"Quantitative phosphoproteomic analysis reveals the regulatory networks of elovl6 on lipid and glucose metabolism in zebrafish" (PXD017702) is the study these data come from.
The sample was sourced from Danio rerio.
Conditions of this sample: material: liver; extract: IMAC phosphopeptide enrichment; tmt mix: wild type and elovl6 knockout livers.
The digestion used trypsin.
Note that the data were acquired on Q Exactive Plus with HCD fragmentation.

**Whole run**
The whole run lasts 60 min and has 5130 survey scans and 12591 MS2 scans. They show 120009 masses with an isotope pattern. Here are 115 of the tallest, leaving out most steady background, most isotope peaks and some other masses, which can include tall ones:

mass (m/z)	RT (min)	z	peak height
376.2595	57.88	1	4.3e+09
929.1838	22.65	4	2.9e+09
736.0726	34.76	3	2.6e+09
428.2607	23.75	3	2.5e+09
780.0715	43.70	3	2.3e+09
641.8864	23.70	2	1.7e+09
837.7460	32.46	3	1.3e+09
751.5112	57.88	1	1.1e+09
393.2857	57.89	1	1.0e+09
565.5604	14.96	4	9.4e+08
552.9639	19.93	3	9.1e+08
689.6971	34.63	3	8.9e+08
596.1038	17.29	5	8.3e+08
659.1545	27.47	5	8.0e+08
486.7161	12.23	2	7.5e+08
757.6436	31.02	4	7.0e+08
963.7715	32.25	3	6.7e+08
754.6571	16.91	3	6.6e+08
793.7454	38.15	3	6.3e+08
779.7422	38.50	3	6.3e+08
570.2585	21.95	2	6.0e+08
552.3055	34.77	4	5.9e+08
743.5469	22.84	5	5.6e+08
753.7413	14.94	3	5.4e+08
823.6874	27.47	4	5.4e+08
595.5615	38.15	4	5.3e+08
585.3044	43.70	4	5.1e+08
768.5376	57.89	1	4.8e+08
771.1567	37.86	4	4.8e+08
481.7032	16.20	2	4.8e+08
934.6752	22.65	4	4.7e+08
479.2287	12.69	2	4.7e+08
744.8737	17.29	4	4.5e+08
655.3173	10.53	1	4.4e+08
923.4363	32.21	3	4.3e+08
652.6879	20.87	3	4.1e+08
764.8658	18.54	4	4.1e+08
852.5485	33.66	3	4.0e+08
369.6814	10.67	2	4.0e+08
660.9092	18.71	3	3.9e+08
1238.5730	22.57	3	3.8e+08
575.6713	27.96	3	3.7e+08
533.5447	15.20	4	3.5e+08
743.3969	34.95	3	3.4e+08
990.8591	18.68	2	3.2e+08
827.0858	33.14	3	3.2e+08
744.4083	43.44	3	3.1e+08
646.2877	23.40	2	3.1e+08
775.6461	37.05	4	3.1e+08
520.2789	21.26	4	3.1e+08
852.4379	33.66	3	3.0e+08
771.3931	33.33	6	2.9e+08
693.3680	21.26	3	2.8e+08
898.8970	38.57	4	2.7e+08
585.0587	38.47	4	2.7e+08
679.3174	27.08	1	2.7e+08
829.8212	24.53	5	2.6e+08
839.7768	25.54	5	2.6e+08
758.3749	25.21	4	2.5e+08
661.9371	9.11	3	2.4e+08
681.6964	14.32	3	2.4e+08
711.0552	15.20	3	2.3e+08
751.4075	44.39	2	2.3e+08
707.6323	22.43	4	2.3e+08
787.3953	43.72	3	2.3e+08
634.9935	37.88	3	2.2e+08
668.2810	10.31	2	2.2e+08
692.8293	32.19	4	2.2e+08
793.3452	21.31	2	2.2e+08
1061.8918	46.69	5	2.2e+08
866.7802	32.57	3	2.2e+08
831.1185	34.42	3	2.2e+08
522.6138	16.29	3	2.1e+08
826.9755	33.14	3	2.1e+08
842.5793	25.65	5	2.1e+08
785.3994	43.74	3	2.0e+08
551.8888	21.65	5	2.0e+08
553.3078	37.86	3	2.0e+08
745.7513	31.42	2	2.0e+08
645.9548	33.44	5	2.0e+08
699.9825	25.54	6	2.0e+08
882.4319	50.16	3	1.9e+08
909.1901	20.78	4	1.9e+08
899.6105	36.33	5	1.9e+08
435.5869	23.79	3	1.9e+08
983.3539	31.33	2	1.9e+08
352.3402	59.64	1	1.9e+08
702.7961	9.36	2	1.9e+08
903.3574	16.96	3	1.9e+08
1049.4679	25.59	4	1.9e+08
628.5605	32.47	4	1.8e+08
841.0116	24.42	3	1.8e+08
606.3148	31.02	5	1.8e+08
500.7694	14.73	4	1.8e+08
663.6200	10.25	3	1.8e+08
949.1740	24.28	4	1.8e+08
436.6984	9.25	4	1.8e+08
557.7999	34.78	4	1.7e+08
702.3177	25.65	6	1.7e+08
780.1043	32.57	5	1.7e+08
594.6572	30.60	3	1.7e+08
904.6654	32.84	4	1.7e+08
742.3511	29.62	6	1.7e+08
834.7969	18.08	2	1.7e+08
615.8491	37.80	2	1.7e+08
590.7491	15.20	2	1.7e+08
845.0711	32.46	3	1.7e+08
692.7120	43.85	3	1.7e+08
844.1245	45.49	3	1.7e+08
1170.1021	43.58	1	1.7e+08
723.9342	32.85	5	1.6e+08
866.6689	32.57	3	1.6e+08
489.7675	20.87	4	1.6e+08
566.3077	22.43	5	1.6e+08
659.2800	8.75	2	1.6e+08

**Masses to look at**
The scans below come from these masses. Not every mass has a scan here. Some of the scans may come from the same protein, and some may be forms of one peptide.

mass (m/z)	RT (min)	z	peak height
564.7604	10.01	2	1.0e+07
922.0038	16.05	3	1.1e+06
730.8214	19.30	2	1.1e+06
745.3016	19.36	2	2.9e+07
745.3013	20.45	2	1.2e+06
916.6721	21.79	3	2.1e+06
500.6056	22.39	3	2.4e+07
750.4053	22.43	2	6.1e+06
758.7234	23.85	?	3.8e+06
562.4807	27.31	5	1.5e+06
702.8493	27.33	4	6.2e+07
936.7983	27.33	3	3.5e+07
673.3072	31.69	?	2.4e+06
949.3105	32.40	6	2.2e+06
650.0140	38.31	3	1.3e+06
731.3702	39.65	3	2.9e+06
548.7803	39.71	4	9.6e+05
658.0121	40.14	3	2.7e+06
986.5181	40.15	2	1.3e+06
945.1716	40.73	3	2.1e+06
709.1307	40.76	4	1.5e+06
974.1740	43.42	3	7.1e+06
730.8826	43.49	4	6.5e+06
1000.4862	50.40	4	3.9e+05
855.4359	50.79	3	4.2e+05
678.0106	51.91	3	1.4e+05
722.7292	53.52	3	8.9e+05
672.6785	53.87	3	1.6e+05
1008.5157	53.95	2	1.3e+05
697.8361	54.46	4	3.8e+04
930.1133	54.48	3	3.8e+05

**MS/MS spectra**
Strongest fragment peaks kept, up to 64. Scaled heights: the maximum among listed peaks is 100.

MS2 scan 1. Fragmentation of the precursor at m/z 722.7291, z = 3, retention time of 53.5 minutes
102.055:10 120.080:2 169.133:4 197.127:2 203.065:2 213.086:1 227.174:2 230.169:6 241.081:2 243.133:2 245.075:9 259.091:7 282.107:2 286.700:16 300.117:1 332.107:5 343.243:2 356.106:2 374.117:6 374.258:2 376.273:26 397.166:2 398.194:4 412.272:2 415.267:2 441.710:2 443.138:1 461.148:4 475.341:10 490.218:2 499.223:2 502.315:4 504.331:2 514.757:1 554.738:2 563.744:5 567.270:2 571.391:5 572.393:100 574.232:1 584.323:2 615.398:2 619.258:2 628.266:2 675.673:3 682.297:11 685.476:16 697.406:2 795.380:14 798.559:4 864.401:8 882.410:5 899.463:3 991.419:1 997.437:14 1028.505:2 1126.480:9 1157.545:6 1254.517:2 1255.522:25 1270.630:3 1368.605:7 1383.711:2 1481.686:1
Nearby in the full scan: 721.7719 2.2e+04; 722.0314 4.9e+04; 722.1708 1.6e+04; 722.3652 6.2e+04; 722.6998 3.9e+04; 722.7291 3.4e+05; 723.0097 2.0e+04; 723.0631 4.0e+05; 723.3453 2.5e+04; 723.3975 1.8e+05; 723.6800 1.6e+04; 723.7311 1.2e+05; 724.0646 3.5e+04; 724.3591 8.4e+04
Top hit: (+229.16)-S(+79.97)LGDLSDEELLLPVK(+229.16)
Est. probability: 99%
Close rivals: -
Source protein: Titin isoform X1 (ttn.1, A0AC58GHJ4)
Ion assignments: 376.273 (y1), 475.341 (y2), 572.393 (y3), 286.700 (y3++), 685.476 (y4), 343.243 (y4++), 798.559 (y5), 397.166 (b1), 567.270 (b3), 682.297 (b4), 795.380 (b5), 882.410 (b6), 997.437 (b7), 1126.480 (b8), 1255.522 (b9), 1368.605 (b10), 1481.686 (b11), 412.272 (b2-H3PO4), 584.323 (b4-H3PO4), 697.406 (b5-H3PO4), 864.401 (b6-H2O), 899.463 (b7-H3PO4), 1028.505 (b8-H3PO4), 1157.545 (b9-H3PO4), 1270.630 (b10-H3PO4), 1383.711 (b11-H3PO4), 169.133 (int. PV-CO), 197.127 (int. PV), 203.065 (int. SD), 227.174 (int. LL), 241.081 (int. EE-H2O), 243.133 (int. EL), 245.075 (int. DE), 259.091 (int. EE), 332.107 (int. SDE), 356.106 (int. DEE-H2O), 374.117 (int. DEE), 461.148 (int. SDEE), 102.055 (immonium E), 230.169 (tag ion)

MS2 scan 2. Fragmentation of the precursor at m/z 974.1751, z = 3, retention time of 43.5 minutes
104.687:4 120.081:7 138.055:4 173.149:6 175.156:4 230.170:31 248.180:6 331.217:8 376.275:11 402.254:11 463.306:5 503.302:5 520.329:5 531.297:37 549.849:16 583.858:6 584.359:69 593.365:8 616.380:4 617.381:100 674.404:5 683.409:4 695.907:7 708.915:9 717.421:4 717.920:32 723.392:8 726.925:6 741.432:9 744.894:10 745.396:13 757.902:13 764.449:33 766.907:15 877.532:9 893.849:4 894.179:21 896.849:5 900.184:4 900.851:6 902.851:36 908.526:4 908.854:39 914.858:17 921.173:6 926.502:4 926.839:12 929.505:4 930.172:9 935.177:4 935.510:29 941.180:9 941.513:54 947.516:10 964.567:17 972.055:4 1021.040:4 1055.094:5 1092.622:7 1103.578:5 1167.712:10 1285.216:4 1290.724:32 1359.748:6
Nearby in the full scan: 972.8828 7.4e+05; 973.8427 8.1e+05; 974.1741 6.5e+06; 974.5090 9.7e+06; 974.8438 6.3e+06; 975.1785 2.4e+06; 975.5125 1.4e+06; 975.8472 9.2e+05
Top hit: (+229.16)-TAEPIK(+229.16)S(+79.97)PTS(+79.97)PTQSLFPGSK(+229.16)
Est. probability: 95%
Close rivals: -
Source protein: Transcription factor SOX-6 isoform X9 (sox6, A0AB32TT03)
Ion assignments: 376.275 (y1), 463.306 (y2), 520.329 (y3), 617.381 (y4), 764.449 (y5), 877.532 (y6), 964.567 (y7), 1092.622 (y8), 1290.724 (y10), 331.217 (b1), 402.254 (b2), 531.297 (b3), 741.432 (b5), 549.849 (b6++), 1359.748 (y11-H3PO4), 1167.712 (b7-H3PO4), 584.359 (b7-H3PO4++), 683.409 (b9-H3PO4++), 723.392 (b9-H2O++), 766.907 (b10-H3PO4++), 1103.578 (b16-H3PO4++), 503.302 (a3), 941.513 (precursor-H3PO4+++), 120.081 (immonium F), 230.170 (tag ion)

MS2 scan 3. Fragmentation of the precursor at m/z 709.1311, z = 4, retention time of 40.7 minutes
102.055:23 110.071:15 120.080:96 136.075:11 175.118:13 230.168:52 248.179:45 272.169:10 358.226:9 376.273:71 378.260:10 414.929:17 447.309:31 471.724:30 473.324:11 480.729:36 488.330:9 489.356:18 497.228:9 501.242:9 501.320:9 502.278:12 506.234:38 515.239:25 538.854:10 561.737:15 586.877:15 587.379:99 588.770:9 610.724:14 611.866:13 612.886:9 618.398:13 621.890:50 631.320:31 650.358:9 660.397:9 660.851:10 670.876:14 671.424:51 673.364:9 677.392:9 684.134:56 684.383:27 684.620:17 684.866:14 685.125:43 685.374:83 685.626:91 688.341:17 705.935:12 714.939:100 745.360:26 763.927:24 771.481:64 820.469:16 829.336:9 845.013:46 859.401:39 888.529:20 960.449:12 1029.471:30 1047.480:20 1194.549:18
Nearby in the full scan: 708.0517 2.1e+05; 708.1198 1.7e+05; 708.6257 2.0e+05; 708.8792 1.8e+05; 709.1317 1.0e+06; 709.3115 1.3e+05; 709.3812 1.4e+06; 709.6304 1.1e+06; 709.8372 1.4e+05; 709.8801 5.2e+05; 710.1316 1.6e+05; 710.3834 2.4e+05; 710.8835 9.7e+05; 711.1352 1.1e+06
Top hit: (+229.16)-QGSEGGNTSFLSVS(+79.97)PTK(+229.16)EIK(+229.16)
Est. probability: 99%
Close rivals: -
Source protein: DEP domain-containing MTOR-interacting protein (deptor, A0A8M2BKU4)
Ion assignments: 376.273 (y1), 489.356 (y2), 618.398 (y3), 488.330 (y4++), 538.854 (y5++), 587.379 (y6++), 670.876 (y7++), 763.927 (y9++), 820.469 (y10++), 358.226 (b1), 502.278 (b3), 631.320 (b4), 688.341 (b5), 745.360 (b6), 859.401 (b7), 960.449 (b8), 1047.480 (b9), 1194.549 (b10), 621.890 (y7-H3PO4++), 671.424 (y8-H3PO4++), 714.939 (y9-H3PO4++), 771.481 (y10-H3PO4++), 845.013 (y11-H3PO4++), 888.529 (y12-H3PO4++), 1029.471 (b9-H2O), 102.055 (immonium E), 120.080 (immonium F), 230.168 (tag ion)

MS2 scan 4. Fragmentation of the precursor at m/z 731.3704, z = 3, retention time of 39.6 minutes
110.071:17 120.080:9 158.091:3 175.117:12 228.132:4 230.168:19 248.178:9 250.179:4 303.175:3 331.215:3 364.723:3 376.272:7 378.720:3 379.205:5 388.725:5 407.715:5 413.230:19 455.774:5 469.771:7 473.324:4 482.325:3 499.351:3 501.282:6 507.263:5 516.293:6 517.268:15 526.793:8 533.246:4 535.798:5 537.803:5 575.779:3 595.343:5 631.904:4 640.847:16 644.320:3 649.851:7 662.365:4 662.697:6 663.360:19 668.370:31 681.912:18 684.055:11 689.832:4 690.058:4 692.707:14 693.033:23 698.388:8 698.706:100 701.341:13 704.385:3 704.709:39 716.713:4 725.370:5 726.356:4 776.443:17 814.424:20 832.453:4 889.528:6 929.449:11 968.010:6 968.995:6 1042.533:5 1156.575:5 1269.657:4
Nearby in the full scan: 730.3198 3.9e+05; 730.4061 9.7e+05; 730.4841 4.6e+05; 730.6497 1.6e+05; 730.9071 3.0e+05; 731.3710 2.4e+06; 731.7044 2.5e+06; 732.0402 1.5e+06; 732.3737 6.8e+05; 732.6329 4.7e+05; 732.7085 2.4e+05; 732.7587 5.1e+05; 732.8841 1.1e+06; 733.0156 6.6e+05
Top hit: (+229.16)-LRPC(+57.02)S(+79.97)LNLDLGHQGFR
Est. probability: 99%
Close rivals: -
Source protein: Rho GTPase-activating protein 31 (arhgap31, E9QGF9)
Ion assignments: 175.117 (y1), 379.205 (y3), 507.263 (y4), 644.320 (y5), 701.341 (y6), 814.424 (y7), 407.715 (y7++), 929.449 (y8), 1042.533 (y9), 1156.575 (y10), 1269.657 (y11), 499.351 (b2), 250.179 (b2++), 378.720 (b4++), 575.779 (b7++), 689.832 (b9++), 158.091 (y1-NH3), 482.325 (b2-NH3), 413.230 (b5-H3PO4++), 469.771 (b6-H3PO4++), 526.793 (b7-H3PO4++), 640.847 (b9-H3PO4++), 698.706 (precursor-H3PO4+++), 228.132 (int. LN), 110.071 (immonium H), 120.080 (immonium F), 230.168 (tag ion)

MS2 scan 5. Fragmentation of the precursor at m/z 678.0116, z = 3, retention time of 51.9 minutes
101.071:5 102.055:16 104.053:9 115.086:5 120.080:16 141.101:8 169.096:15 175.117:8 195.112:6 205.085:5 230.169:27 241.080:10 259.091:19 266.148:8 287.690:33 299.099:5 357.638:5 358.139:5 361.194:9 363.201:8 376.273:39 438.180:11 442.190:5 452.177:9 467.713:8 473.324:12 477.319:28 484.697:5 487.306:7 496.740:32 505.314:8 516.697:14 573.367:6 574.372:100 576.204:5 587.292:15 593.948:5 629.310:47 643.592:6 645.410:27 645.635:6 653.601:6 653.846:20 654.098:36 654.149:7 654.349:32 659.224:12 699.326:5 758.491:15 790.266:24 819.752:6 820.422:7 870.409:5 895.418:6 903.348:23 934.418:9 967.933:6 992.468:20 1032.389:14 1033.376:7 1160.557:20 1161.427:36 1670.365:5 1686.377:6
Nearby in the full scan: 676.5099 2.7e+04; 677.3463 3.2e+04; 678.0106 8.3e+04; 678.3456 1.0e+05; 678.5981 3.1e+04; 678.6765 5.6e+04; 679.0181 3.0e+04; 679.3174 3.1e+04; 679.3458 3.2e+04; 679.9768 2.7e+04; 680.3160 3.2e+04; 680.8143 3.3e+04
Top hit: (+229.16)-DS(+79.97)M(+15.99)MIEEILAPTK(+229.16)
Est. probability: 90%
Close rivals: (+229.16)-DS(+79.97)MM(+15.99)IEEILAPTK(+229.16) [10%]
Too few site-determining ions to place the modification firmly.
Source protein: Ankyrin-3 isoform X15 (ank3b, A0AC58GWZ0)
Ion assignments, taking the likeliest candidate: 376.273 (y1), 477.319 (y2), 574.372 (y3), 287.690 (y3++), 645.410 (y4), 758.491 (y5), 659.224 (b3), 790.266 (b4), 903.348 (b5), 1032.389 (b6), 1161.427 (b7), 934.418 (b6-H3PO4), 102.055 (immonium E), 104.053 (immonium M), 230.169 (tag ion)

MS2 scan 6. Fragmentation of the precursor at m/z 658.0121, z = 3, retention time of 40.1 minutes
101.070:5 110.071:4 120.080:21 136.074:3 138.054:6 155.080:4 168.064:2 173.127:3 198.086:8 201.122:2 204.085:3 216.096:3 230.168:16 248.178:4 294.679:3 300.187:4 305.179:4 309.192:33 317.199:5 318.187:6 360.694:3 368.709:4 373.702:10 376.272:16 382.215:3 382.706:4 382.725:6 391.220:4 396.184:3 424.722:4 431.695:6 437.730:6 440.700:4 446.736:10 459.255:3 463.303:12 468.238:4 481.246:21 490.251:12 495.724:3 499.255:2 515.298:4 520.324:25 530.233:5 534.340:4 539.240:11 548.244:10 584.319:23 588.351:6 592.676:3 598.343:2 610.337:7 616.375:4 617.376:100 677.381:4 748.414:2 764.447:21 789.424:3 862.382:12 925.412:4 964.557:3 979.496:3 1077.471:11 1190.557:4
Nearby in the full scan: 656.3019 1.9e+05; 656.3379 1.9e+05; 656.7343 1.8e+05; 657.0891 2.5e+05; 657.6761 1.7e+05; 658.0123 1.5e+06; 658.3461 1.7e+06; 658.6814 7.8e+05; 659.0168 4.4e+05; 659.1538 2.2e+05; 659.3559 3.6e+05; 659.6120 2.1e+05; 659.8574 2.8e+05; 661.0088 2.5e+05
Against scan 2, the neutral mass is about 948.49 Da lighter. The peaks in common include that scan's y1, y2, y3, y4, y5 and y7.
Top hit: (+229.16)-SPTS(+79.97)PTQSLFPGSK(+229.16)
Est. probability: 98%
Close rivals: -
Source protein: Transcription factor SOX-6 isoform X9 (sox6, A0AB32TT03)
Ion assignments: 376.272 (y1), 463.303 (y2), 520.324 (y3), 617.376 (y4), 309.192 (y4++), 764.447 (y5), 382.725 (y5++), 964.557 (y7), 317.199 (b1), 515.298 (b3), 300.187 (y4-H2O++), 584.319 (b4-H3PO4), 862.382 (b6-H2O), 1077.471 (b8-H2O), 1190.557 (b9-H2O), 155.080 (int. PG), 173.127 (int. SL-CO), 198.086 (int. QS-H2O), 201.122 (int. SL), 216.096 (int. QS), 101.070 (immonium Q), 120.080 (immonium F), 230.168 (tag ion)

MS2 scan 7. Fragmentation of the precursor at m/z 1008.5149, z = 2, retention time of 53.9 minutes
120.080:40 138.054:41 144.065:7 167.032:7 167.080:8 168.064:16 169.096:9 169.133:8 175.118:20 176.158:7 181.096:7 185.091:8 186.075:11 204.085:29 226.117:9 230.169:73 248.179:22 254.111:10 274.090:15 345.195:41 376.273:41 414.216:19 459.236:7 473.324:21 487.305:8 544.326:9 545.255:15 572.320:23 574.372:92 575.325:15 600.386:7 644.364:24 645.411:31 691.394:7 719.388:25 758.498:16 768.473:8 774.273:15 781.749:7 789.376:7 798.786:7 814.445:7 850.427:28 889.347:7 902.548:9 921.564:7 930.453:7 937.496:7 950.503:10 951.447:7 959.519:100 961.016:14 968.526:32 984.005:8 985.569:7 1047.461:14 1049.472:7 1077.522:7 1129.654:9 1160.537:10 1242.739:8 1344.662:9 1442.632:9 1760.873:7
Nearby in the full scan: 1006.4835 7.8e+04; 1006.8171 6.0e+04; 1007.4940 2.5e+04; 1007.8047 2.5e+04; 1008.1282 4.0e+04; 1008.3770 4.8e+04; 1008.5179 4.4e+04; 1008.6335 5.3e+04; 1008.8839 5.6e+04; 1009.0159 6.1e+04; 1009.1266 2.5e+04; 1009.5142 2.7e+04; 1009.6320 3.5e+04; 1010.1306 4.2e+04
Against scan 5, this peptide measures about 16.00 Da lighter. The peaks in common include scan 5's y1, y3, y4 and y5. Shifted by that mass: that scan's b4 to 774.273.
Top hit: (+229.16)-DS(+79.97)MMIEEILAPTK(+229.16)
Est. probability: 99%
Close rivals: -
Source protein: Ankyrin-3 isoform X15 (ank3b, A0AC58GWZ0)
Ion assignments: 376.273 (y1), 574.372 (y3), 645.411 (y4), 758.498 (y5), 1129.654 (y8), 1242.739 (y9), 345.195 (b1), 774.273 (b4), 1442.632 (b10), 414.216 (b2-H3PO4), 545.255 (b3-H3PO4), 789.376 (b5-H3PO4), 1047.461 (b7-H3PO4), 1160.537 (b8-H3PO4), 1344.662 (b10-H3PO4), 959.519 (precursor-H3PO4++), 230.169 (tag ion)

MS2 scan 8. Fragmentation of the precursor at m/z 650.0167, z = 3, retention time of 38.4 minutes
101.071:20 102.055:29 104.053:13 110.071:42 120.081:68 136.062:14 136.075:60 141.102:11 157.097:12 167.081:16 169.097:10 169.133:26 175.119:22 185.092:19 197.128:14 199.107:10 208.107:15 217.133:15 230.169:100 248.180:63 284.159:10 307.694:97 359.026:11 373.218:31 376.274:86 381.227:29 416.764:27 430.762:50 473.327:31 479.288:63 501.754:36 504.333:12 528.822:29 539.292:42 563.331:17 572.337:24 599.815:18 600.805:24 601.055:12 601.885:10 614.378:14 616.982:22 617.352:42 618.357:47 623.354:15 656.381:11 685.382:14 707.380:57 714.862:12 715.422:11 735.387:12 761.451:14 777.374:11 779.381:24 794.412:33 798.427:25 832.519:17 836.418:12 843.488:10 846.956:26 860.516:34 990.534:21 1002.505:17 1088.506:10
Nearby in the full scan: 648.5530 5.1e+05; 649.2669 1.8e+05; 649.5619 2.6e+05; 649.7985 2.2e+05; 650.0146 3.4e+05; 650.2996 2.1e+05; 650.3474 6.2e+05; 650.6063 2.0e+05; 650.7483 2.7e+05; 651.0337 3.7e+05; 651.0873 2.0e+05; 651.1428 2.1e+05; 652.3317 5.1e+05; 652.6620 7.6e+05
Top hit: (+229.16)-RIDFVPVSPAPS(+79.97)PTR
Est. probability: 98%
Close rivals: -
Source protein: Protein FAM122B isoform X1 (pabir2, A0A8M2BKI5)
Ion assignments: 175.119 (y1), 373.218 (y3), 1088.506 (y10), 614.378 (b3), 307.694 (b3++), 761.451 (b4), 381.227 (b4++), 860.516 (b5), 430.762 (b5++), 479.288 (b6++), 528.822 (b7++), 572.337 (b8++), 656.381 (b10++), 539.292 (y5-H3PO4), 707.380 (y7-H3PO4), 794.412 (y8-H3PO4), 990.534 (y10-H3PO4), 843.488 (b5-NH3), 563.331 (b8-H2O++), 832.519 (a5), 617.352 (precursor-H3PO4+++), 141.102 (int. PA-CO), 157.097 (int. SP-CO), 167.081 (int. SP-H2O), 169.097 (int. PA), 169.133 (int. VP-CO), 185.092 (int. SP), 197.128 (int. VP), 199.107 (int. PT), 284.159 (int. PVS), 120.081 (immonium F), 230.169 (tag ion)

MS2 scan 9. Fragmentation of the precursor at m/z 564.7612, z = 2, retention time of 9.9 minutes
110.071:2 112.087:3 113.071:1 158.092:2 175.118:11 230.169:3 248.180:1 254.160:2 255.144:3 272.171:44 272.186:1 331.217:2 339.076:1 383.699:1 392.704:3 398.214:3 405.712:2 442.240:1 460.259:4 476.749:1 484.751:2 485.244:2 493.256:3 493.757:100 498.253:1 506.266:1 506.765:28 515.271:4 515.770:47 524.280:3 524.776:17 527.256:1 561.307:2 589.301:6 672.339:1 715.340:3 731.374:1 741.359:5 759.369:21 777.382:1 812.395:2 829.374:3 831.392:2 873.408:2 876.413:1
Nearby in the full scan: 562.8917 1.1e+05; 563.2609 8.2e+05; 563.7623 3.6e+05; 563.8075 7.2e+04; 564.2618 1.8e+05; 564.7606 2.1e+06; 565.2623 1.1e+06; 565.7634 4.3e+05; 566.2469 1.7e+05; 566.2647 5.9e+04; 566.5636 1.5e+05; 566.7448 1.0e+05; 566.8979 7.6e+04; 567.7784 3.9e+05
Top hit: (+229.16)-TEETS(+79.97)PR
Est. probability: 75%
Close rivals: -
Source protein: Protein BANP (banp, Q502P7), if the peptide is right
Ion assignments: 175.118 (y1), 272.171 (y2), 331.217 (b1), 460.259 (b2), 589.301 (b3), 158.092 (y1-NH3), 254.160 (y2-H2O), 255.144 (y2-NH3), 442.240 (y4-H3PO4), 672.339 (b4-H2O), 759.369 (b5-H3PO4), 561.307 (a3), 515.770 (precursor-H3PO4++), 112.087 (immonium R-NH3), 230.169 (tag ion)

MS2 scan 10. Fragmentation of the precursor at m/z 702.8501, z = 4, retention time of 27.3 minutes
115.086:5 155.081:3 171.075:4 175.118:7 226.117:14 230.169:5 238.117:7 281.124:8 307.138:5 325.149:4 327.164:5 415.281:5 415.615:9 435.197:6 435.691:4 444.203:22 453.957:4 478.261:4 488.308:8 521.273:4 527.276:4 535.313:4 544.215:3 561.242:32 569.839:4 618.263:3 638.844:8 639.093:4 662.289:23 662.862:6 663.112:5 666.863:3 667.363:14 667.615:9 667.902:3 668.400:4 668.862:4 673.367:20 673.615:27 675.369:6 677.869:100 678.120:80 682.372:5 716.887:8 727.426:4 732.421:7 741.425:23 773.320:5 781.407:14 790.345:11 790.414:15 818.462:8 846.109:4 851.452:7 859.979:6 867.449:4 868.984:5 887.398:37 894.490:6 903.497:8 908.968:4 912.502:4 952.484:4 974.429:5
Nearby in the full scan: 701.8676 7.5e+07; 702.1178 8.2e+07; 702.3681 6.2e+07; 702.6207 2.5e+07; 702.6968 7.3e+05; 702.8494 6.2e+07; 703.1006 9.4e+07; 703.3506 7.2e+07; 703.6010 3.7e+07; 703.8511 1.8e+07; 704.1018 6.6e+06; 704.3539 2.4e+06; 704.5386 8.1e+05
Top hit: (+229.16)-K(+229.16)RYS(+79.97)YLTEPGTSPQTPC(+57.02)ER
Est. probability: 99%
Close rivals: -
Source protein: Ankyrin-3 isoform X15 (ank3b, A0AC58GWZ0)
Ion assignments: 175.118 (y1), 561.242 (y4), 281.124 (y4++), 662.289 (y5), 790.345 (y6), 887.398 (y7), 444.203 (y7++), 974.429 (y8), 675.369 (b6++), 790.414 (b8++), 527.276 (b8+++), 867.449 (b10++), 544.215 (y4-NH3), 773.320 (y6-NH3), 435.197 (y7-H2O++), 435.691 (y7-NH3++), 488.308 (b4-H3PO4++), 569.839 (b5-H3PO4++), 716.887 (b7-H2O++), 741.425 (b8-H3PO4++), 781.407 (b8-H2O++), 818.462 (b10-H3PO4++), 868.984 (b11-H3PO4++), 908.968 (b11-H2O++), 912.502 (b12-H3PO4++), 952.484 (b12-H2O++), 155.081 (int. PG), 226.117 (int. PQ), 327.164 (int. PQT), 230.169 (tag ion)

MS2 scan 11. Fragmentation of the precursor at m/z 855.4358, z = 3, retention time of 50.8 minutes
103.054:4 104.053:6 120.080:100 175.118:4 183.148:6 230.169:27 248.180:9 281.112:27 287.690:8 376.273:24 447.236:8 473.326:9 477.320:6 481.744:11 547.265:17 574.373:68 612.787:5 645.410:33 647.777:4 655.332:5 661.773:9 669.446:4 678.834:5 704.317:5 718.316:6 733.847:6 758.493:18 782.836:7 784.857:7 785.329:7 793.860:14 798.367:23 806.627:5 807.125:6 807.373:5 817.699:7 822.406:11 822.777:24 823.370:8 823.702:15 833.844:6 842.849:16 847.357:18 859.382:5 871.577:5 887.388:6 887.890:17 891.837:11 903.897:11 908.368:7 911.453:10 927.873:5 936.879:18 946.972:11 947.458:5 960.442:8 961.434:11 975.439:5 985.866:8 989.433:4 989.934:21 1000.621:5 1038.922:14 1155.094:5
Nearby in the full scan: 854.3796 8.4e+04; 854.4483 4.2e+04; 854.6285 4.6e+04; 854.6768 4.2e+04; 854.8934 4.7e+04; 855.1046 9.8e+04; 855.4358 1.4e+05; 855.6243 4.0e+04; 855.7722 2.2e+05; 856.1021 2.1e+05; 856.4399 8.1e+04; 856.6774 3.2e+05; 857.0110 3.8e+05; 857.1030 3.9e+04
Compared with scan 7, this peptide measures about 548.27 Da heavier. Recurring here: that scan's y1, y3, y4 and y5.
Top hit: (+229.16)-SSFARDS(+79.97)MMIEEILAPTK(+229.16)
Est. probability: 75%
Close rivals: (+229.16)-S(+79.97)SFARDSMMIEEILAPTK(+229.16) [15%]; (+229.16)-SS(+79.97)FARDSMMIEEILAPTK(+229.16) [5%]
Too few site-determining ions to place the modification firmly.
Source protein: Ankyrin-3 isoform X15 (ank3b, A0AC58GWZ0)
Ion assignments, taking the likeliest candidate: 376.273 (y1), 477.320 (y2), 574.373 (y3), 287.690 (y3++), 645.410 (y4), 758.493 (y5), 871.577 (y6), 1000.621 (y7), 447.236 (b6++), 661.773 (b9++), 718.316 (b10++), 782.836 (b11++), 847.357 (b12++), 903.897 (b13++), 960.442 (b14++), 481.744 (b7-H3PO4++), 547.265 (b8-H3PO4++), 612.787 (b9-H3PO4++), 733.847 (b11-H3PO4++), 798.367 (b12-H3PO4++), 911.453 (b14-H3PO4++), 946.972 (b15-H3PO4++), 822.777 (precursor-H3PO4+++), 104.053 (immonium M), 120.080 (immonium F), 230.169 (tag ion)

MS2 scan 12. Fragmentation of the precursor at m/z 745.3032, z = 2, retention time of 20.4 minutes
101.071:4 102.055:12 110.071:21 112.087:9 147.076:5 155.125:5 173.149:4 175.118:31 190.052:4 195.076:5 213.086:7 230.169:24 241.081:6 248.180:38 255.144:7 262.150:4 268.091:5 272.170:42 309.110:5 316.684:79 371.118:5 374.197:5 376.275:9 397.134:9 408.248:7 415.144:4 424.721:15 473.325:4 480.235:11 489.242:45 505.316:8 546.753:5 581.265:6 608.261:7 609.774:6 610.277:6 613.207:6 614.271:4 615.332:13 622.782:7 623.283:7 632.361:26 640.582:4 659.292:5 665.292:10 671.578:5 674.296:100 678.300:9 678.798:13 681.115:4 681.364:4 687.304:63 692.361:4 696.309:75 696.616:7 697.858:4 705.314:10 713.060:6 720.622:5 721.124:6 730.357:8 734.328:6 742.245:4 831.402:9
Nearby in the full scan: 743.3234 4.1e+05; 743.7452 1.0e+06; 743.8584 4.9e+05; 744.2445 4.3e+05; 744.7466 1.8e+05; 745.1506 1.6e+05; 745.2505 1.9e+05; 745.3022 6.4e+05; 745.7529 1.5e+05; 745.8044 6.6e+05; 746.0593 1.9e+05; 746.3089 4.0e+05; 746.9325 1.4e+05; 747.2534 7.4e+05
Top hit: (+42.01)-STS(+79.97)DETDGFRPR
Est. probability: 65%
Close rivals: (+42.01)-S(+79.97)TSDETDGFRPR [25%]; (+42.01)-ST(+79.97)SDETDGFRPR [10%]
Too few site-determining ions to place the modification firmly.
Source protein: Ras GTPase-activating-like protein IQGAP1 isoform X1 (iqgap1, A0AC58FXE0)
Ion assignments, taking the likeliest candidate: 175.118 (y1), 272.170 (y2), 632.361 (y5), 374.197 (y6++), 424.721 (y7++), 489.242 (y8++), 546.753 (y9++), 255.144 (y2-NH3), 615.332 (y5-NH3), 730.357 (y6-NH3), 831.402 (y7-NH3), 480.235 (y8-H2O++), 581.265 (y10-H3PO4++), 213.086 (b2-H2O), 415.144 (b4-H3PO4), 102.055 (a1), 696.309 (precursor-H3PO4++), 112.087 (immonium R-NH3)

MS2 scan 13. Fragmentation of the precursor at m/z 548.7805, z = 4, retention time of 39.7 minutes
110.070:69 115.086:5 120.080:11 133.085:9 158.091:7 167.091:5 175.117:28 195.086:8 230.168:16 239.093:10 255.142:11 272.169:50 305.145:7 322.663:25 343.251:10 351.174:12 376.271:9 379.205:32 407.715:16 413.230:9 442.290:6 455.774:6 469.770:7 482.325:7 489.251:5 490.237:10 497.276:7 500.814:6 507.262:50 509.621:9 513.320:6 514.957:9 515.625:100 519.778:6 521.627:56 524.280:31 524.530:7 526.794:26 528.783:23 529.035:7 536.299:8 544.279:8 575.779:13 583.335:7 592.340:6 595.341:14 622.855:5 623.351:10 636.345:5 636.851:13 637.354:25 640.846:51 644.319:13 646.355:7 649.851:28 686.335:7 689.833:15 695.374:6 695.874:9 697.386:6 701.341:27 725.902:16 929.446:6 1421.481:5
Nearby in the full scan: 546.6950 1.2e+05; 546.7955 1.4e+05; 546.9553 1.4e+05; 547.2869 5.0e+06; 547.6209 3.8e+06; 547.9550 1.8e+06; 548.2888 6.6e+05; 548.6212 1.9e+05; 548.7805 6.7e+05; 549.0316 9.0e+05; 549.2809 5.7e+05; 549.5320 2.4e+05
Same neutral mass as scan 4, in a different charge state and at about the same time. The peaks in common include scan 4's b9++, y1, y3, y4, y5, y6, y7++ and y8.
Top hit: (+229.16)-LRPC(+57.02)S(+79.97)LNLDLGHQGFR
Est. probability: 99%
Close rivals: -
Source protein: Rho GTPase-activating protein 31 (arhgap31, E9QGF9)
Ion assignments: 175.117 (y1), 379.205 (y3), 507.262 (y4), 644.319 (y5), 322.663 (y5++), 701.341 (y6), 351.174 (y6++), 407.715 (y7++), 929.446 (y8), 343.251 (b1), 575.779 (b7++), 689.833 (b9++), 158.091 (y1-NH3), 489.251 (y4-H2O), 490.237 (y4-NH3), 482.325 (b2-NH3), 413.230 (b5-H3PO4++), 469.770 (b6-H3PO4++), 526.794 (b7-H3PO4++), 583.335 (b8-H3PO4++), 640.846 (b9-H3PO4++), 697.386 (b10-H3PO4++), 725.902 (b11-H3PO4++), 524.280 (precursor-H3PO4++++), 167.091 (int. GH-CO), 195.086 (int. GH), 110.070 (immonium H), 120.080 (immonium F), 230.168 (tag ion), 524.530 (precursor-H3PO4++++ 13C)

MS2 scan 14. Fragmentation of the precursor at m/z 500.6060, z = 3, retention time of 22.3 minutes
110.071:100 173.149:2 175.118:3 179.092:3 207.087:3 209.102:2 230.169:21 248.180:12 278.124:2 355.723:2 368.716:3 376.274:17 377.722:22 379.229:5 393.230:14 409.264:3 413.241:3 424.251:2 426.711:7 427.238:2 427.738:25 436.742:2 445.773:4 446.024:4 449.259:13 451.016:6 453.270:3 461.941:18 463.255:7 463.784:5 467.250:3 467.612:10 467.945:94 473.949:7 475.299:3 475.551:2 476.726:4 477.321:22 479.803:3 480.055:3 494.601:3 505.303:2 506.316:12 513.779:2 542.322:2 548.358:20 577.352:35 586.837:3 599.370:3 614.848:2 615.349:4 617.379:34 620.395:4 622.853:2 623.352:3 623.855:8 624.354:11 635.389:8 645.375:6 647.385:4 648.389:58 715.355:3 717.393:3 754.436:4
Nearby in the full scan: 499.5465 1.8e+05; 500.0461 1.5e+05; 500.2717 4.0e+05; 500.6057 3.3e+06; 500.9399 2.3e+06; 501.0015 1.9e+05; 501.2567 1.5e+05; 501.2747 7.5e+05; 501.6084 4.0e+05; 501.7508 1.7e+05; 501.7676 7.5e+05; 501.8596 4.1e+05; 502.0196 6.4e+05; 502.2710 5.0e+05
Top hit: (+229.16)-YLAAHS(+79.97)ATK(+229.16)
Est. probability: 99%
Close rivals: -
Source protein: Vitellogenin 6 precursor (vtg6, A0A8M1NG90)
Ion assignments: 376.274 (y1), 477.321 (y2), 548.358 (y3), 715.355 (y4), 426.711 (y5++), 393.230 (b1), 506.316 (b2), 577.352 (b3), 648.389 (b4), 476.726 (b6++), 617.379 (y4-H3PO4), 754.436 (y5-H3PO4), 377.722 (y5-H3PO4++), 413.241 (y6-H3PO4++), 505.303 (y8-H3PO4++), 427.738 (b6-H3PO4++), 463.255 (b7-H3PO4++), 513.779 (b8-H3PO4++), 620.395 (a4), 467.945 (precursor-H3PO4+++), 494.601 (precursor-H2O+++), 209.102 (int. AH), 110.071 (immonium H), 230.169 (tag ion)

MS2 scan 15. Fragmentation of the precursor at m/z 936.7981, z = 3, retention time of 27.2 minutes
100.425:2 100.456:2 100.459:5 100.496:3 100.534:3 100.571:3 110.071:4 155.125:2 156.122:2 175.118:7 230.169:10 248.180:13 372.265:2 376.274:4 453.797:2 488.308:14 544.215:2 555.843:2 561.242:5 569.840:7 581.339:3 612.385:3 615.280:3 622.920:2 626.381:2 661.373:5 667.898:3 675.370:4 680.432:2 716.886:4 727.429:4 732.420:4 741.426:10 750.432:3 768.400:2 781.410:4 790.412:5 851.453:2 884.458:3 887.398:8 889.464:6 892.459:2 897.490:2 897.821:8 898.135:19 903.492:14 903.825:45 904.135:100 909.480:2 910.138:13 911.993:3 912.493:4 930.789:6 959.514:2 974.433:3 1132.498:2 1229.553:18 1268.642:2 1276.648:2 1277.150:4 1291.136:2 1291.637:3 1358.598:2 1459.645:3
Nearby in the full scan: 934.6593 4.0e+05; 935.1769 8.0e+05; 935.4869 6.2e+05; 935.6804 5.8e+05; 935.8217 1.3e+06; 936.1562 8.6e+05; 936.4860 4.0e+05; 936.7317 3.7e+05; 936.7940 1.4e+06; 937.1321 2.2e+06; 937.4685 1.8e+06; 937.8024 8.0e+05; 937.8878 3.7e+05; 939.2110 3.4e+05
Same neutral mass as scan 10, at another charge and at about the same time. Recurring here: scan 10's b6++, b8++, y1, y4, y7 and y8.
Top hit: (+229.16)-K(+229.16)RYS(+79.97)YLTEPGTSPQTPC(+57.02)ER
Est. probability: 99%
Close rivals: -
Source protein: Ankyrin-3 isoform X15 (ank3b, A0AC58GWZ0)
Ion assignments: 175.118 (y1), 561.242 (y4), 887.398 (y7), 974.433 (y8), 1132.498 (y10), 1229.553 (y11), 615.280 (y11++), 1358.598 (y12), 1459.645 (y13), 372.265 (b2++), 453.797 (b3++), 675.370 (b6++), 790.412 (b8++), 544.215 (y4-NH3), 488.308 (b4-H3PO4++), 569.840 (b5-H3PO4++), 626.381 (b6-H3PO4++), 716.886 (b7-H2O++), 741.426 (b8-H3PO4++), 781.410 (b8-H2O++), 912.493 (b12-H3PO4++), 1268.642 (b18-H3PO4++), 904.135 (precursor-H3PO4+++), 930.789 (precursor-H2O+++), 230.169 (tag ion)

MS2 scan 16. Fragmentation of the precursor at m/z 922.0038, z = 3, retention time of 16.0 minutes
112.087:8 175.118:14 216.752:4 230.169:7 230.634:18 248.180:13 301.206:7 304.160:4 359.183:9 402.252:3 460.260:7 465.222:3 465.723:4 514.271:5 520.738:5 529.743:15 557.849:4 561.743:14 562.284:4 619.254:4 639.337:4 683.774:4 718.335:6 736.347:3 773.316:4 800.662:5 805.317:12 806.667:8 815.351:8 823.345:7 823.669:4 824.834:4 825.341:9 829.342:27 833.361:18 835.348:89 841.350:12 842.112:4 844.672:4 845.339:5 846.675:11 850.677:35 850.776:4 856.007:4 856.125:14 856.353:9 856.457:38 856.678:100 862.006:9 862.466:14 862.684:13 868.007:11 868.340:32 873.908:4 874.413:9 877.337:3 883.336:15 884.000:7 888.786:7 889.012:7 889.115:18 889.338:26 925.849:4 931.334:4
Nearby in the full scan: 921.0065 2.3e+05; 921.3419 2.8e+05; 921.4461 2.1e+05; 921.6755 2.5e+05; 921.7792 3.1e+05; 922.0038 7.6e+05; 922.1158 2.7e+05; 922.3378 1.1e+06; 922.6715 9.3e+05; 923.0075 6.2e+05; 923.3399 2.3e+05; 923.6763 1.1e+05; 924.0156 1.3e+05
Top hit: (+229.16)-ATC(+57.02)S(+79.97)SNGS(+79.97)GGEEDEM(+15.99)EAADRER at M+1
Est. probability: 55%
Close rivals: (+229.16)-ATC(+57.02)SS(+79.97)NGS(+79.97)GGEEDEM(+15.99)EAADRER at M+1 [40%]
Too few site-determining ions to place the modification firmly.
Source protein: Histone acetyltransferase (kat8, A0A8M1PHR3)
Ion assignments, taking the likeliest candidate: 175.118 (y1), 304.160 (y2), 460.260 (y3), 230.634 (y3++), 359.183 (y6++), 561.743 (y9++), 619.254 (y10++), 683.774 (y11++), 805.317 (y14++), 301.206 (b1), 402.252 (b2), 562.284 (b3), 529.743 (y9-CH4SO++), 773.316 (y14-CH4SO++), 868.340 (y16-H3PO4++), 718.335 (b5-H3PO4), 889.012 (precursor-H3PO4+++), 112.087 (immonium R-NH3), 230.169 (tag ion)

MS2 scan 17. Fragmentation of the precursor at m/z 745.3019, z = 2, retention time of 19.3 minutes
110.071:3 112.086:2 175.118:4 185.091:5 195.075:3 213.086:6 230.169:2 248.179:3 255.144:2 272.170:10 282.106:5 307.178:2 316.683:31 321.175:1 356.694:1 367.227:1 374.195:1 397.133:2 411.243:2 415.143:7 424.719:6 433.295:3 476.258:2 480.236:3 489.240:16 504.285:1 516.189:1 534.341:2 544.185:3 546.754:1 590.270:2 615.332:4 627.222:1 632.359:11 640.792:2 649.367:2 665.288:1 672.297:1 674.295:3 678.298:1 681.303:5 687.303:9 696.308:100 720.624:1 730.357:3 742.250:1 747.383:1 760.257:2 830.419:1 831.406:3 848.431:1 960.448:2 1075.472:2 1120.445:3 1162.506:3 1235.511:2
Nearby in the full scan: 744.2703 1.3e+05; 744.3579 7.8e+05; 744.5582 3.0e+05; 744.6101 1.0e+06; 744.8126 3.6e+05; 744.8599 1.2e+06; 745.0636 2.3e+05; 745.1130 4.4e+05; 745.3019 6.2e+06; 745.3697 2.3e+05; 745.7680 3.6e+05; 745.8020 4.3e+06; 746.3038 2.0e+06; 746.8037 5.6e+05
Top hit: (+42.01)-S(+79.97)TSDETDGFRPR
Est. probability: 90%
Close rivals: (+42.01)-ST(+79.97)SDETDGFRPR [5%]
Too few site-determining ions to place the modification firmly.
Source protein: Ras GTPase-activating-like protein IQGAP1 isoform X1 (iqgap1, A0AC58FXE0)
Ion assignments, taking the likeliest candidate: 175.118 (y1), 272.170 (y2), 632.359 (y5), 747.383 (y6), 374.195 (y6++), 848.431 (y7), 424.719 (y7++), 489.240 (y8++), 546.754 (y9++), 590.270 (y10++), 640.792 (y11++), 255.144 (y2-NH3), 411.243 (y3-NH3), 615.332 (y5-NH3), 730.357 (y6-NH3), 830.419 (y7-H2O), 831.406 (y7-NH3), 960.448 (y8-NH3), 480.236 (y8-H2O++), 1075.472 (y9-NH3), 1162.506 (y10-NH3), 213.086 (b2-H3PO4), 415.143 (b4-H3PO4), 544.185 (b5-H3PO4), 760.257 (b7-H3PO4), 1120.445 (b10-H3PO4), 696.308 (precursor-H3PO4++), 112.086 (immonium R-NH3)

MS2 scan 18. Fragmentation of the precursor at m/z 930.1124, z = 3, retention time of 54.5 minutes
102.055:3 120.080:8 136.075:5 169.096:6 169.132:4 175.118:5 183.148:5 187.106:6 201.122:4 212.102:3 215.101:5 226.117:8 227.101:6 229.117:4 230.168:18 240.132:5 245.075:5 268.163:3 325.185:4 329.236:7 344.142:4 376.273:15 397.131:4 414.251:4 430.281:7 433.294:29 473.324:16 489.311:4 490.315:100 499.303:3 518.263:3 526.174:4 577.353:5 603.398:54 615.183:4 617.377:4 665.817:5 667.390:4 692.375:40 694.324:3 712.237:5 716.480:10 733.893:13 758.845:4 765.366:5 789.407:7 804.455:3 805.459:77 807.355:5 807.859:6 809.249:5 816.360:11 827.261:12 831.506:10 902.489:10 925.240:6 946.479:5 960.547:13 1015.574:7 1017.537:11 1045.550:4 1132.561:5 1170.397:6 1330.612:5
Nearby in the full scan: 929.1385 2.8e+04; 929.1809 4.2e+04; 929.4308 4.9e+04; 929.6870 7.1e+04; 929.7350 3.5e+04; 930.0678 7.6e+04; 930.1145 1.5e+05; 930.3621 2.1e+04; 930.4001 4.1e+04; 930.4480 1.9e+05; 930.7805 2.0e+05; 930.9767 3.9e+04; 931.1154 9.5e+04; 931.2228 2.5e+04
Top hit: (+229.16)-VTFDLPDDS(+79.97)EGEDVEDILGGK(+229.16)
Est. probability: 99%
Close rivals: -
Source protein: U3 small nucleolar ribonucleoprotein protein MPP10 isoform X1 (mphosph10, A0AC58FXL5)
Ion assignments: 376.273 (y1), 433.294 (y2), 490.315 (y3), 603.398 (y4), 716.480 (y5), 831.506 (y6), 960.547 (y7), 329.236 (b1), 430.281 (b2), 577.353 (b3), 692.375 (b4), 805.459 (b5), 1017.537 (b7), 1132.561 (b8), 187.106 (int. DV-CO), 201.122 (int. DL-CO), 215.101 (int. DV), 229.117 (int. DL), 245.075 (int. ED), 344.142 (int. EDV), 102.055 (immonium E), 120.080 (immonium F), 230.168 (tag ion)

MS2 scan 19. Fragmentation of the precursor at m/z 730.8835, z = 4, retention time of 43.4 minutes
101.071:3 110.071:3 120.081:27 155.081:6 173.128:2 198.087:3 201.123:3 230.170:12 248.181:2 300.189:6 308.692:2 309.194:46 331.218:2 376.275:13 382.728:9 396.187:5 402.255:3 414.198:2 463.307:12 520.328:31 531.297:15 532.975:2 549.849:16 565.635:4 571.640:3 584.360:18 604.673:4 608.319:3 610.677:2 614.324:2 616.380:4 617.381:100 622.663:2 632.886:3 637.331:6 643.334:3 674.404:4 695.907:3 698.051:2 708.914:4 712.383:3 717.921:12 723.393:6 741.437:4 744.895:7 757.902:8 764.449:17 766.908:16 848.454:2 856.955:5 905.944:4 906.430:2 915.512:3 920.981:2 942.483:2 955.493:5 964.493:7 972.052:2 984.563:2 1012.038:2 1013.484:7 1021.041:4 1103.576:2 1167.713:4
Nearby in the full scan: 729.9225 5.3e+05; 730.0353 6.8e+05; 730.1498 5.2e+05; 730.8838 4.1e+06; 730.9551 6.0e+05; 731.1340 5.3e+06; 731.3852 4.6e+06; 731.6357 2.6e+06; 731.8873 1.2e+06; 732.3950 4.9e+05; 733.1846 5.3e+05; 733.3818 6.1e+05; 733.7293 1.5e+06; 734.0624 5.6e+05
The same neutral mass as scan 2, in a different charge state and at about the same time. A modification may sit on another residue here, which would move the fragments between the two sites. The peaks in common include scan 2's b3, b5, b6++, y1, y2, y3, y4 and y5.
Top hit: (+229.16)-TAEPIK(+229.16)S(+79.97)PT(+79.97)SPTQSLFPGSK(+229.16)
Est. probability: 50%
Close rivals: (+229.16)-TAEPIK(+229.16)S(+79.97)PTS(+79.97)PTQSLFPGSK(+229.16) [45%]
Too few site-determining ions to place the modification firmly.
Source protein: Transcription factor SOX-6 isoform X9 (sox6, A0AB32TT03)
Ion assignments, taking the likeliest candidate: 376.275 (y1), 463.307 (y2), 520.328 (y3), 617.381 (y4), 309.194 (y4++), 764.449 (y5), 382.728 (y5++), 331.218 (b1), 402.255 (b2), 531.297 (b3), 741.437 (b5), 549.849 (b6++), 300.189 (y4-H2O++), 1167.713 (b7-H3PO4), 584.360 (b7-H3PO4++), 632.886 (b8-H3PO4++), 723.393 (b9-H3PO4++), 766.908 (b10-H3PO4++), 905.944 (b12-H2O++), 906.430 (b12-NH3++), 1013.484 (b14-H2O++), 1103.576 (b16-H3PO4++), 155.081 (int. PG), 173.128 (int. SL-CO), 201.123 (int. SL), 414.198 (int. SPTQ), 101.071 (immonium Q), 120.081 (immonium F), 230.170 (tag ion)

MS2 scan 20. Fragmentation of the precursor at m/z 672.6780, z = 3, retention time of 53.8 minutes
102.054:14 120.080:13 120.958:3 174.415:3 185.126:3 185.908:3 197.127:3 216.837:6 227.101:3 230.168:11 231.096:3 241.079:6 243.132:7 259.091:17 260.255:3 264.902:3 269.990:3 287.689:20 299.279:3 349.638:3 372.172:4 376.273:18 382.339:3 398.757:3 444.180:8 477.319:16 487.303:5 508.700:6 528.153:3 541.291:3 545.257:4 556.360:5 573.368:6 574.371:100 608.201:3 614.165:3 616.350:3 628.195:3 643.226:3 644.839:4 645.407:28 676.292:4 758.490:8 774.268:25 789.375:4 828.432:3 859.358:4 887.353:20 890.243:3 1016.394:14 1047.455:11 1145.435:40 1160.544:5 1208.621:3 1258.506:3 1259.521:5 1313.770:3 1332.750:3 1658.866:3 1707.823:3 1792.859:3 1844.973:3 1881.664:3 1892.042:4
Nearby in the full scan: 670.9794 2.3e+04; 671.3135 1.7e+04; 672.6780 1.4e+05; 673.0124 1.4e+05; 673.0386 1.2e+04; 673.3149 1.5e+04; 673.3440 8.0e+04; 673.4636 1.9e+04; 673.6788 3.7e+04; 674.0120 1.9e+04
Same neutral mass as scan 7, at another charge and at about the same time. Shared peaks include that scan's b4, y1, y3, y4 and y5.
Top hit: (+229.16)-DS(+79.97)MMIEEILAPTK(+229.16)
Est. probability: 99%
Close rivals: -
Source protein: Ankyrin-3 isoform X15 (ank3b, A0AC58GWZ0)
Ion assignments: 376.273 (y1), 477.319 (y2), 574.371 (y3), 287.689 (y3++), 645.407 (y4), 758.490 (y5), 643.226 (b3), 774.268 (b4), 887.353 (b5), 1016.394 (b6), 1145.435 (b7), 1258.506 (b8), 556.360 (y3-H2O), 545.257 (b3-H3PO4), 676.292 (b4-H3PO4), 789.375 (b5-H3PO4), 1047.455 (b7-H3PO4), 1160.544 (b8-H3PO4), 859.358 (a5), 185.126 (int. LA), 231.096 (int. EE-CO), 241.079 (int. EE-H2O), 243.132 (int. IE), 259.091 (int. EE), 372.172 (int. IEE), 102.054 (immonium E), 230.168 (tag ion)

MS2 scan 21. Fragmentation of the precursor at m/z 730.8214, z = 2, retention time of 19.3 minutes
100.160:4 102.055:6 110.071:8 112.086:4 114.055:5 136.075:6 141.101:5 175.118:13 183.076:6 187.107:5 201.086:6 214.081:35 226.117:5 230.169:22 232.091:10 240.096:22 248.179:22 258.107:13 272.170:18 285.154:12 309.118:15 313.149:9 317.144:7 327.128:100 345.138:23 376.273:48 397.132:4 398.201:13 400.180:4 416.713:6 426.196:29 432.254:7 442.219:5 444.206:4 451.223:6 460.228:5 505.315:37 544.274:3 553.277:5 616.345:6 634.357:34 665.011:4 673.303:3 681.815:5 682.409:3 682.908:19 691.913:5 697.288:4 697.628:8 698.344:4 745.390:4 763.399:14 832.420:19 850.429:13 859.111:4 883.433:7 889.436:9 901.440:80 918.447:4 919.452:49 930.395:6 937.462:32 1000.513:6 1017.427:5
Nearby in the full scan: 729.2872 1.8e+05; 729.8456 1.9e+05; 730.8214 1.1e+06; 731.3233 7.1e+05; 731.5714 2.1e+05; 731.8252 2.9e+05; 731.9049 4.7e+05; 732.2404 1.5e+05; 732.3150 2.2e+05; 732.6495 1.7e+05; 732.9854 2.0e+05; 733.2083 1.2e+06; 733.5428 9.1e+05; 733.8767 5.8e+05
Top hit: (+42.01)-ASGSVSS(+79.97)EEEK(+229.16)
Est. probability: 95%
Close rivals: -
Source protein: cAMP-dependent protein kinase type I-alpha regulatory subunit (prkar1ab, Q567D1)
Ion assignments: 376.273 (y1), 505.315 (y2), 634.357 (y3), 763.399 (y4), 930.395 (y5), 1017.427 (y6), 114.055 (b1), 201.086 (b2), 258.107 (b3), 345.138 (b4), 444.206 (b5), 616.345 (y3-H2O), 745.390 (y4-H2O), 832.420 (y5-H3PO4), 416.713 (y5-H3PO4++), 919.452 (y6-H3PO4), 460.228 (y6-H3PO4++), 553.277 (y8-H3PO4++), 183.076 (b2-H2O), 240.096 (b3-H2O), 327.128 (b4-H2O), 426.196 (b5-H2O), 317.144 (a4), 187.107 (int. SV), 214.081 (int. SGS-H2O), 232.091 (int. SGS), 102.055 (immonium E), 230.169 (tag ion)

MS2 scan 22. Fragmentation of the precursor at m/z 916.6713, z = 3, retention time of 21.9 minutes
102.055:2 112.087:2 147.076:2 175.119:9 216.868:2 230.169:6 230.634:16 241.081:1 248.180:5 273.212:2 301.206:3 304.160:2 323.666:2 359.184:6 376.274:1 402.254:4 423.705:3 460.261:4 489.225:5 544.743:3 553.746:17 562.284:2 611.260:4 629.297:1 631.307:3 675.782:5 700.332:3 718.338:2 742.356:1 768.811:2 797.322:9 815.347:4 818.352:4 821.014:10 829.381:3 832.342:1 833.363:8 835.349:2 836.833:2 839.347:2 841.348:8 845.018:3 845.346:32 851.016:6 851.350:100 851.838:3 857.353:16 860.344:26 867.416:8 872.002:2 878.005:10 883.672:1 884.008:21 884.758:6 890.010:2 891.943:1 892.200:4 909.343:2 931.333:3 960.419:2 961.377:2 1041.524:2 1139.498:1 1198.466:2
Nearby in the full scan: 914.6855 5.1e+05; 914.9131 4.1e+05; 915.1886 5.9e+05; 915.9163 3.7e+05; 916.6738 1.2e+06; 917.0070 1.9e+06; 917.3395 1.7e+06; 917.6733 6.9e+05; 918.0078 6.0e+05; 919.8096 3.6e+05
Top hit: (+229.16)-ATC(+57.02)S(+79.97)SN(+0.98)GS(+79.97)GGEEDEMEAADRER
Est. probability: 90%
Close rivals: -
Source protein: Histone acetyltransferase (kat8, A0A8M1PHR3)
Ion assignments: 175.119 (y1), 304.160 (y2), 460.261 (y3), 230.634 (y3++), 323.666 (y5++), 359.184 (y6++), 423.705 (y7++), 489.225 (y8++), 553.746 (y9++), 611.260 (y10++), 675.782 (y11++), 768.811 (y13++), 797.322 (y14++), 301.206 (b1), 402.254 (b2), 562.284 (b3), 931.333 (b6), 629.297 (y5-NH3), 700.332 (y6-NH3), 829.381 (y7-NH3), 960.419 (y8-NH3), 544.743 (y9-H2O++), 860.344 (y16-H3PO4++), 961.377 (y18-H3PO4++), 631.307 (b4-H3PO4), 718.338 (b5-H3PO4), 833.363 (b6-H3PO4), 273.212 (a1), 884.008 (precursor-H3PO4+++), 102.055 (immonium E), 112.087 (immonium R-NH3), 230.169 (tag ion)

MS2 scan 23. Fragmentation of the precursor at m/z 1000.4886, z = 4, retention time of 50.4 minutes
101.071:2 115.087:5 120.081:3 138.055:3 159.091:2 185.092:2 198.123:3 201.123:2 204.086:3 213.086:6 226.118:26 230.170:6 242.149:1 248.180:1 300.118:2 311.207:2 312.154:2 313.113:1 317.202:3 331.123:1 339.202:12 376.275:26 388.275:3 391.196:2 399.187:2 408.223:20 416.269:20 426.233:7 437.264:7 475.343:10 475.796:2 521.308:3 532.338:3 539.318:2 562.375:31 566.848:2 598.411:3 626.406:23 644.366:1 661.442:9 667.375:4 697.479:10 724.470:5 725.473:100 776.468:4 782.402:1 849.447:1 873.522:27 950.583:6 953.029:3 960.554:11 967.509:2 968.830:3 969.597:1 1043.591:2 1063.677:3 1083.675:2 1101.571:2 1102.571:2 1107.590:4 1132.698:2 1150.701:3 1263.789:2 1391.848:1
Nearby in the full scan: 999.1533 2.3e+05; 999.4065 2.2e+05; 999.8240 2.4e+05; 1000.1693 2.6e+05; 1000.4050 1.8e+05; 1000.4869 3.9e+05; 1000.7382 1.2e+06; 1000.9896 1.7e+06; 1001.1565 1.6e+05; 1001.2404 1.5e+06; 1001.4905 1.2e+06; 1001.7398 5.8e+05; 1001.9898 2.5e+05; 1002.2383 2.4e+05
Top hit: (+229.16)-SVPLVPQLSLQNS(+79.97)QTSNANDWSSEM(+15.99)SPDVSVK(+229.16)
Est. probability: 25%
Close rivals: (+229.16)-SVPLVPQLSLQNSQTSNANDWS(+79.97)SEM(+15.99)SPDVSVK(+229.16) [25%]; (+229.16)-SVPLVPQLSLQNSQTS(+79.97)NANDWSSEM(+15.99)SPDVSVK(+229.16) [25%]; (+229.16)-SVPLVPQLSLQNSQTSNANDWSS(+79.97)EM(+15.99)SPDVSVK(+229.16) [15%]
Too few site-determining ions to place the modification firmly.
Source protein: Vitellogenin 6 precursor (vtg6, A0A8M1NG90)
Ion assignments, taking the likeliest candidate: 376.275 (y1), 475.343 (y2), 562.375 (y3), 661.442 (y4), 776.468 (y5), 873.522 (y6), 437.264 (y6++), 960.554 (y7), 1107.590 (y8), 317.202 (b1), 416.269 (b2), 626.406 (b4), 725.473 (b5), 950.583 (b7), 1063.677 (b8), 1150.701 (b9), 1263.789 (b10), 1391.848 (b11), 1043.591 (y8-CH4SO), 1132.698 (b9-H2O), 388.275 (a2), 598.411 (a4), 697.479 (a5), 185.092 (int. SP), 198.123 (int. PQ-CO), 201.123 (int. LS), 213.086 (int. PD), 226.118 (int. PQ), 242.149 (int. QL), 300.118 (int. SPD), 312.154 (int. PDV), 339.202 (int. PQL), 399.187 (int. SPDV), 426.233 (int. PQLS), 539.318 (int. PQLSL), 667.375 (int. PQLSLQ), 101.071 (immonium Q), 159.091 (immonium W), 230.170 (tag ion)

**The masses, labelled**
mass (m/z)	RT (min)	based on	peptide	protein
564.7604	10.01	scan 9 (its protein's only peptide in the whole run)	(+229.16)-TEETS(+79.97)PR (uncertain)	banp, if the peptide is right (rests on one peptide)
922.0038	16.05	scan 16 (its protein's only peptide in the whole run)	(+229.16)-ATC(+57.02)S(+79.97)SNGS(+79.97)GGEEDEM(+15.99)EAADRER at M+1 (site uncertain)	kat8 (rests on one peptide)
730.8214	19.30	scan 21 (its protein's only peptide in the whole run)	(+42.01)-ASGSVSS(+79.97)EEEK(+229.16)	prkar1ab (rests on one peptide)
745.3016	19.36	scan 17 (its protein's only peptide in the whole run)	(+42.01)-S(+79.97)TSDETDGFRPR (site uncertain)	iqgap1 (rests on one peptide)
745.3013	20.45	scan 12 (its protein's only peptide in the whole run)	(+42.01)-STS(+79.97)DETDGFRPR (site uncertain)	iqgap1 (rests on one peptide)
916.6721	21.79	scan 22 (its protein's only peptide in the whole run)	(+229.16)-ATC(+57.02)S(+79.97)SN(+0.98)GS(+79.97)GGEEDEMEAADRER	kat8 (rests on one peptide)
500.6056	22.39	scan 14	(+229.16)-YLAAHS(+79.97)ATK(+229.16)	vtg6
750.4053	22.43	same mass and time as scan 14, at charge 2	(+229.16)-YLAAHS(+79.97)ATK(+229.16)	vtg6
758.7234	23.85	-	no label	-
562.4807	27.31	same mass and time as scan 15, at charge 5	(+229.16)-K(+229.16)RYS(+79.97)YLTEPGTSPQTPC(+57.02)ER	ank3b
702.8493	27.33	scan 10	(+229.16)-K(+229.16)RYS(+79.97)YLTEPGTSPQTPC(+57.02)ER	ank3b
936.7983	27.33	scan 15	(+229.16)-K(+229.16)RYS(+79.97)YLTEPGTSPQTPC(+57.02)ER	ank3b
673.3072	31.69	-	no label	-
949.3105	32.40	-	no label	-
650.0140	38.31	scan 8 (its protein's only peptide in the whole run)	(+229.16)-RIDFVPVSPAPS(+79.97)PTR	pabir2 (rests on one peptide)
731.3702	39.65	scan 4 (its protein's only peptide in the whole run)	(+229.16)-LRPC(+57.02)S(+79.97)LNLDLGHQGFR	arhgap31 (rests on one peptide)
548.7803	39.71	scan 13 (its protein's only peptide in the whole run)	(+229.16)-LRPC(+57.02)S(+79.97)LNLDLGHQGFR	arhgap31 (rests on one peptide)
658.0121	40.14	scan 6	(+229.16)-SPTS(+79.97)PTQSLFPGSK(+229.16)	sox6
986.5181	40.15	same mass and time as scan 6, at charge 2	(+229.16)-SPTS(+79.97)PTQSLFPGSK(+229.16)	sox6
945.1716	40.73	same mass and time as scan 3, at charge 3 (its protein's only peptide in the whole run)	(+229.16)-QGSEGGNTSFLSVS(+79.97)PTK(+229.16)EIK(+229.16)	deptor (rests on one peptide)
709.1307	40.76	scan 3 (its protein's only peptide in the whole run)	(+229.16)-QGSEGGNTSFLSVS(+79.97)PTK(+229.16)EIK(+229.16)	deptor (rests on one peptide)
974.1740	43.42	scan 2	(+229.16)-TAEPIK(+229.16)S(+79.97)PTS(+79.97)PTQSLFPGSK(+229.16)	sox6
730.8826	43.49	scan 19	(+229.16)-TAEPIK(+229.16)S(+79.97)PT(+79.97)SPTQSLFPGSK(+229.16) (site uncertain)	sox6
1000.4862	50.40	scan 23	(+229.16)-SVPLVPQLSLQNS(+79.97)QTSNANDWSSEM(+15.99)SPDVSVK(+229.16) (site uncertain)	vtg6
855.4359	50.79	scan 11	(+229.16)-SSFARDS(+79.97)MMIEEILAPTK(+229.16) (site uncertain)	ank3b
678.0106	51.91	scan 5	(+229.16)-DS(+79.97)M(+15.99)MIEEILAPTK(+229.16) (site uncertain)	ank3b
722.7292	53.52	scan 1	(+229.16)-S(+79.97)LGDLSDEELLLPVK(+229.16)	ttn.1
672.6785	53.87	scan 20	(+229.16)-DS(+79.97)MMIEEILAPTK(+229.16)	ank3b
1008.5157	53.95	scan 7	(+229.16)-DS(+79.97)MMIEEILAPTK(+229.16)	ank3b
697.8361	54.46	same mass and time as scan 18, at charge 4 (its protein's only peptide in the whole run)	(+229.16)-VTFDLPDDS(+79.97)EGEDVEDILGGK(+229.16)	mphosph10 (rests on one peptide)
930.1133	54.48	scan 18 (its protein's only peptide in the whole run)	(+229.16)-VTFDLPDDS(+79.97)EGEDVEDILGGK(+229.16)	mphosph10 (rests on one peptide)

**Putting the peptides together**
- Scans 2, 6 and 19: 2 peptides of Transcription factor SOX-6 isoform X9 (sox6, A0AB32TT03). These scans cover residues 411-430 of its 806 residues.
- Scans 5, 7, 10, 11, 15 and 20: 3 peptides of Ankyrin-3 isoform X15 (ank3b, A0AC58GWZ0). These scans cover residues 934-951 and 1484-1502 of its 2035 residues.
- Scans 14 and 23: 2 peptides of Vitellogenin 6 precursor (vtg6, A0A8M1NG90). These scans cover residues 941-972 and 1147-1155 of its 1374 residues.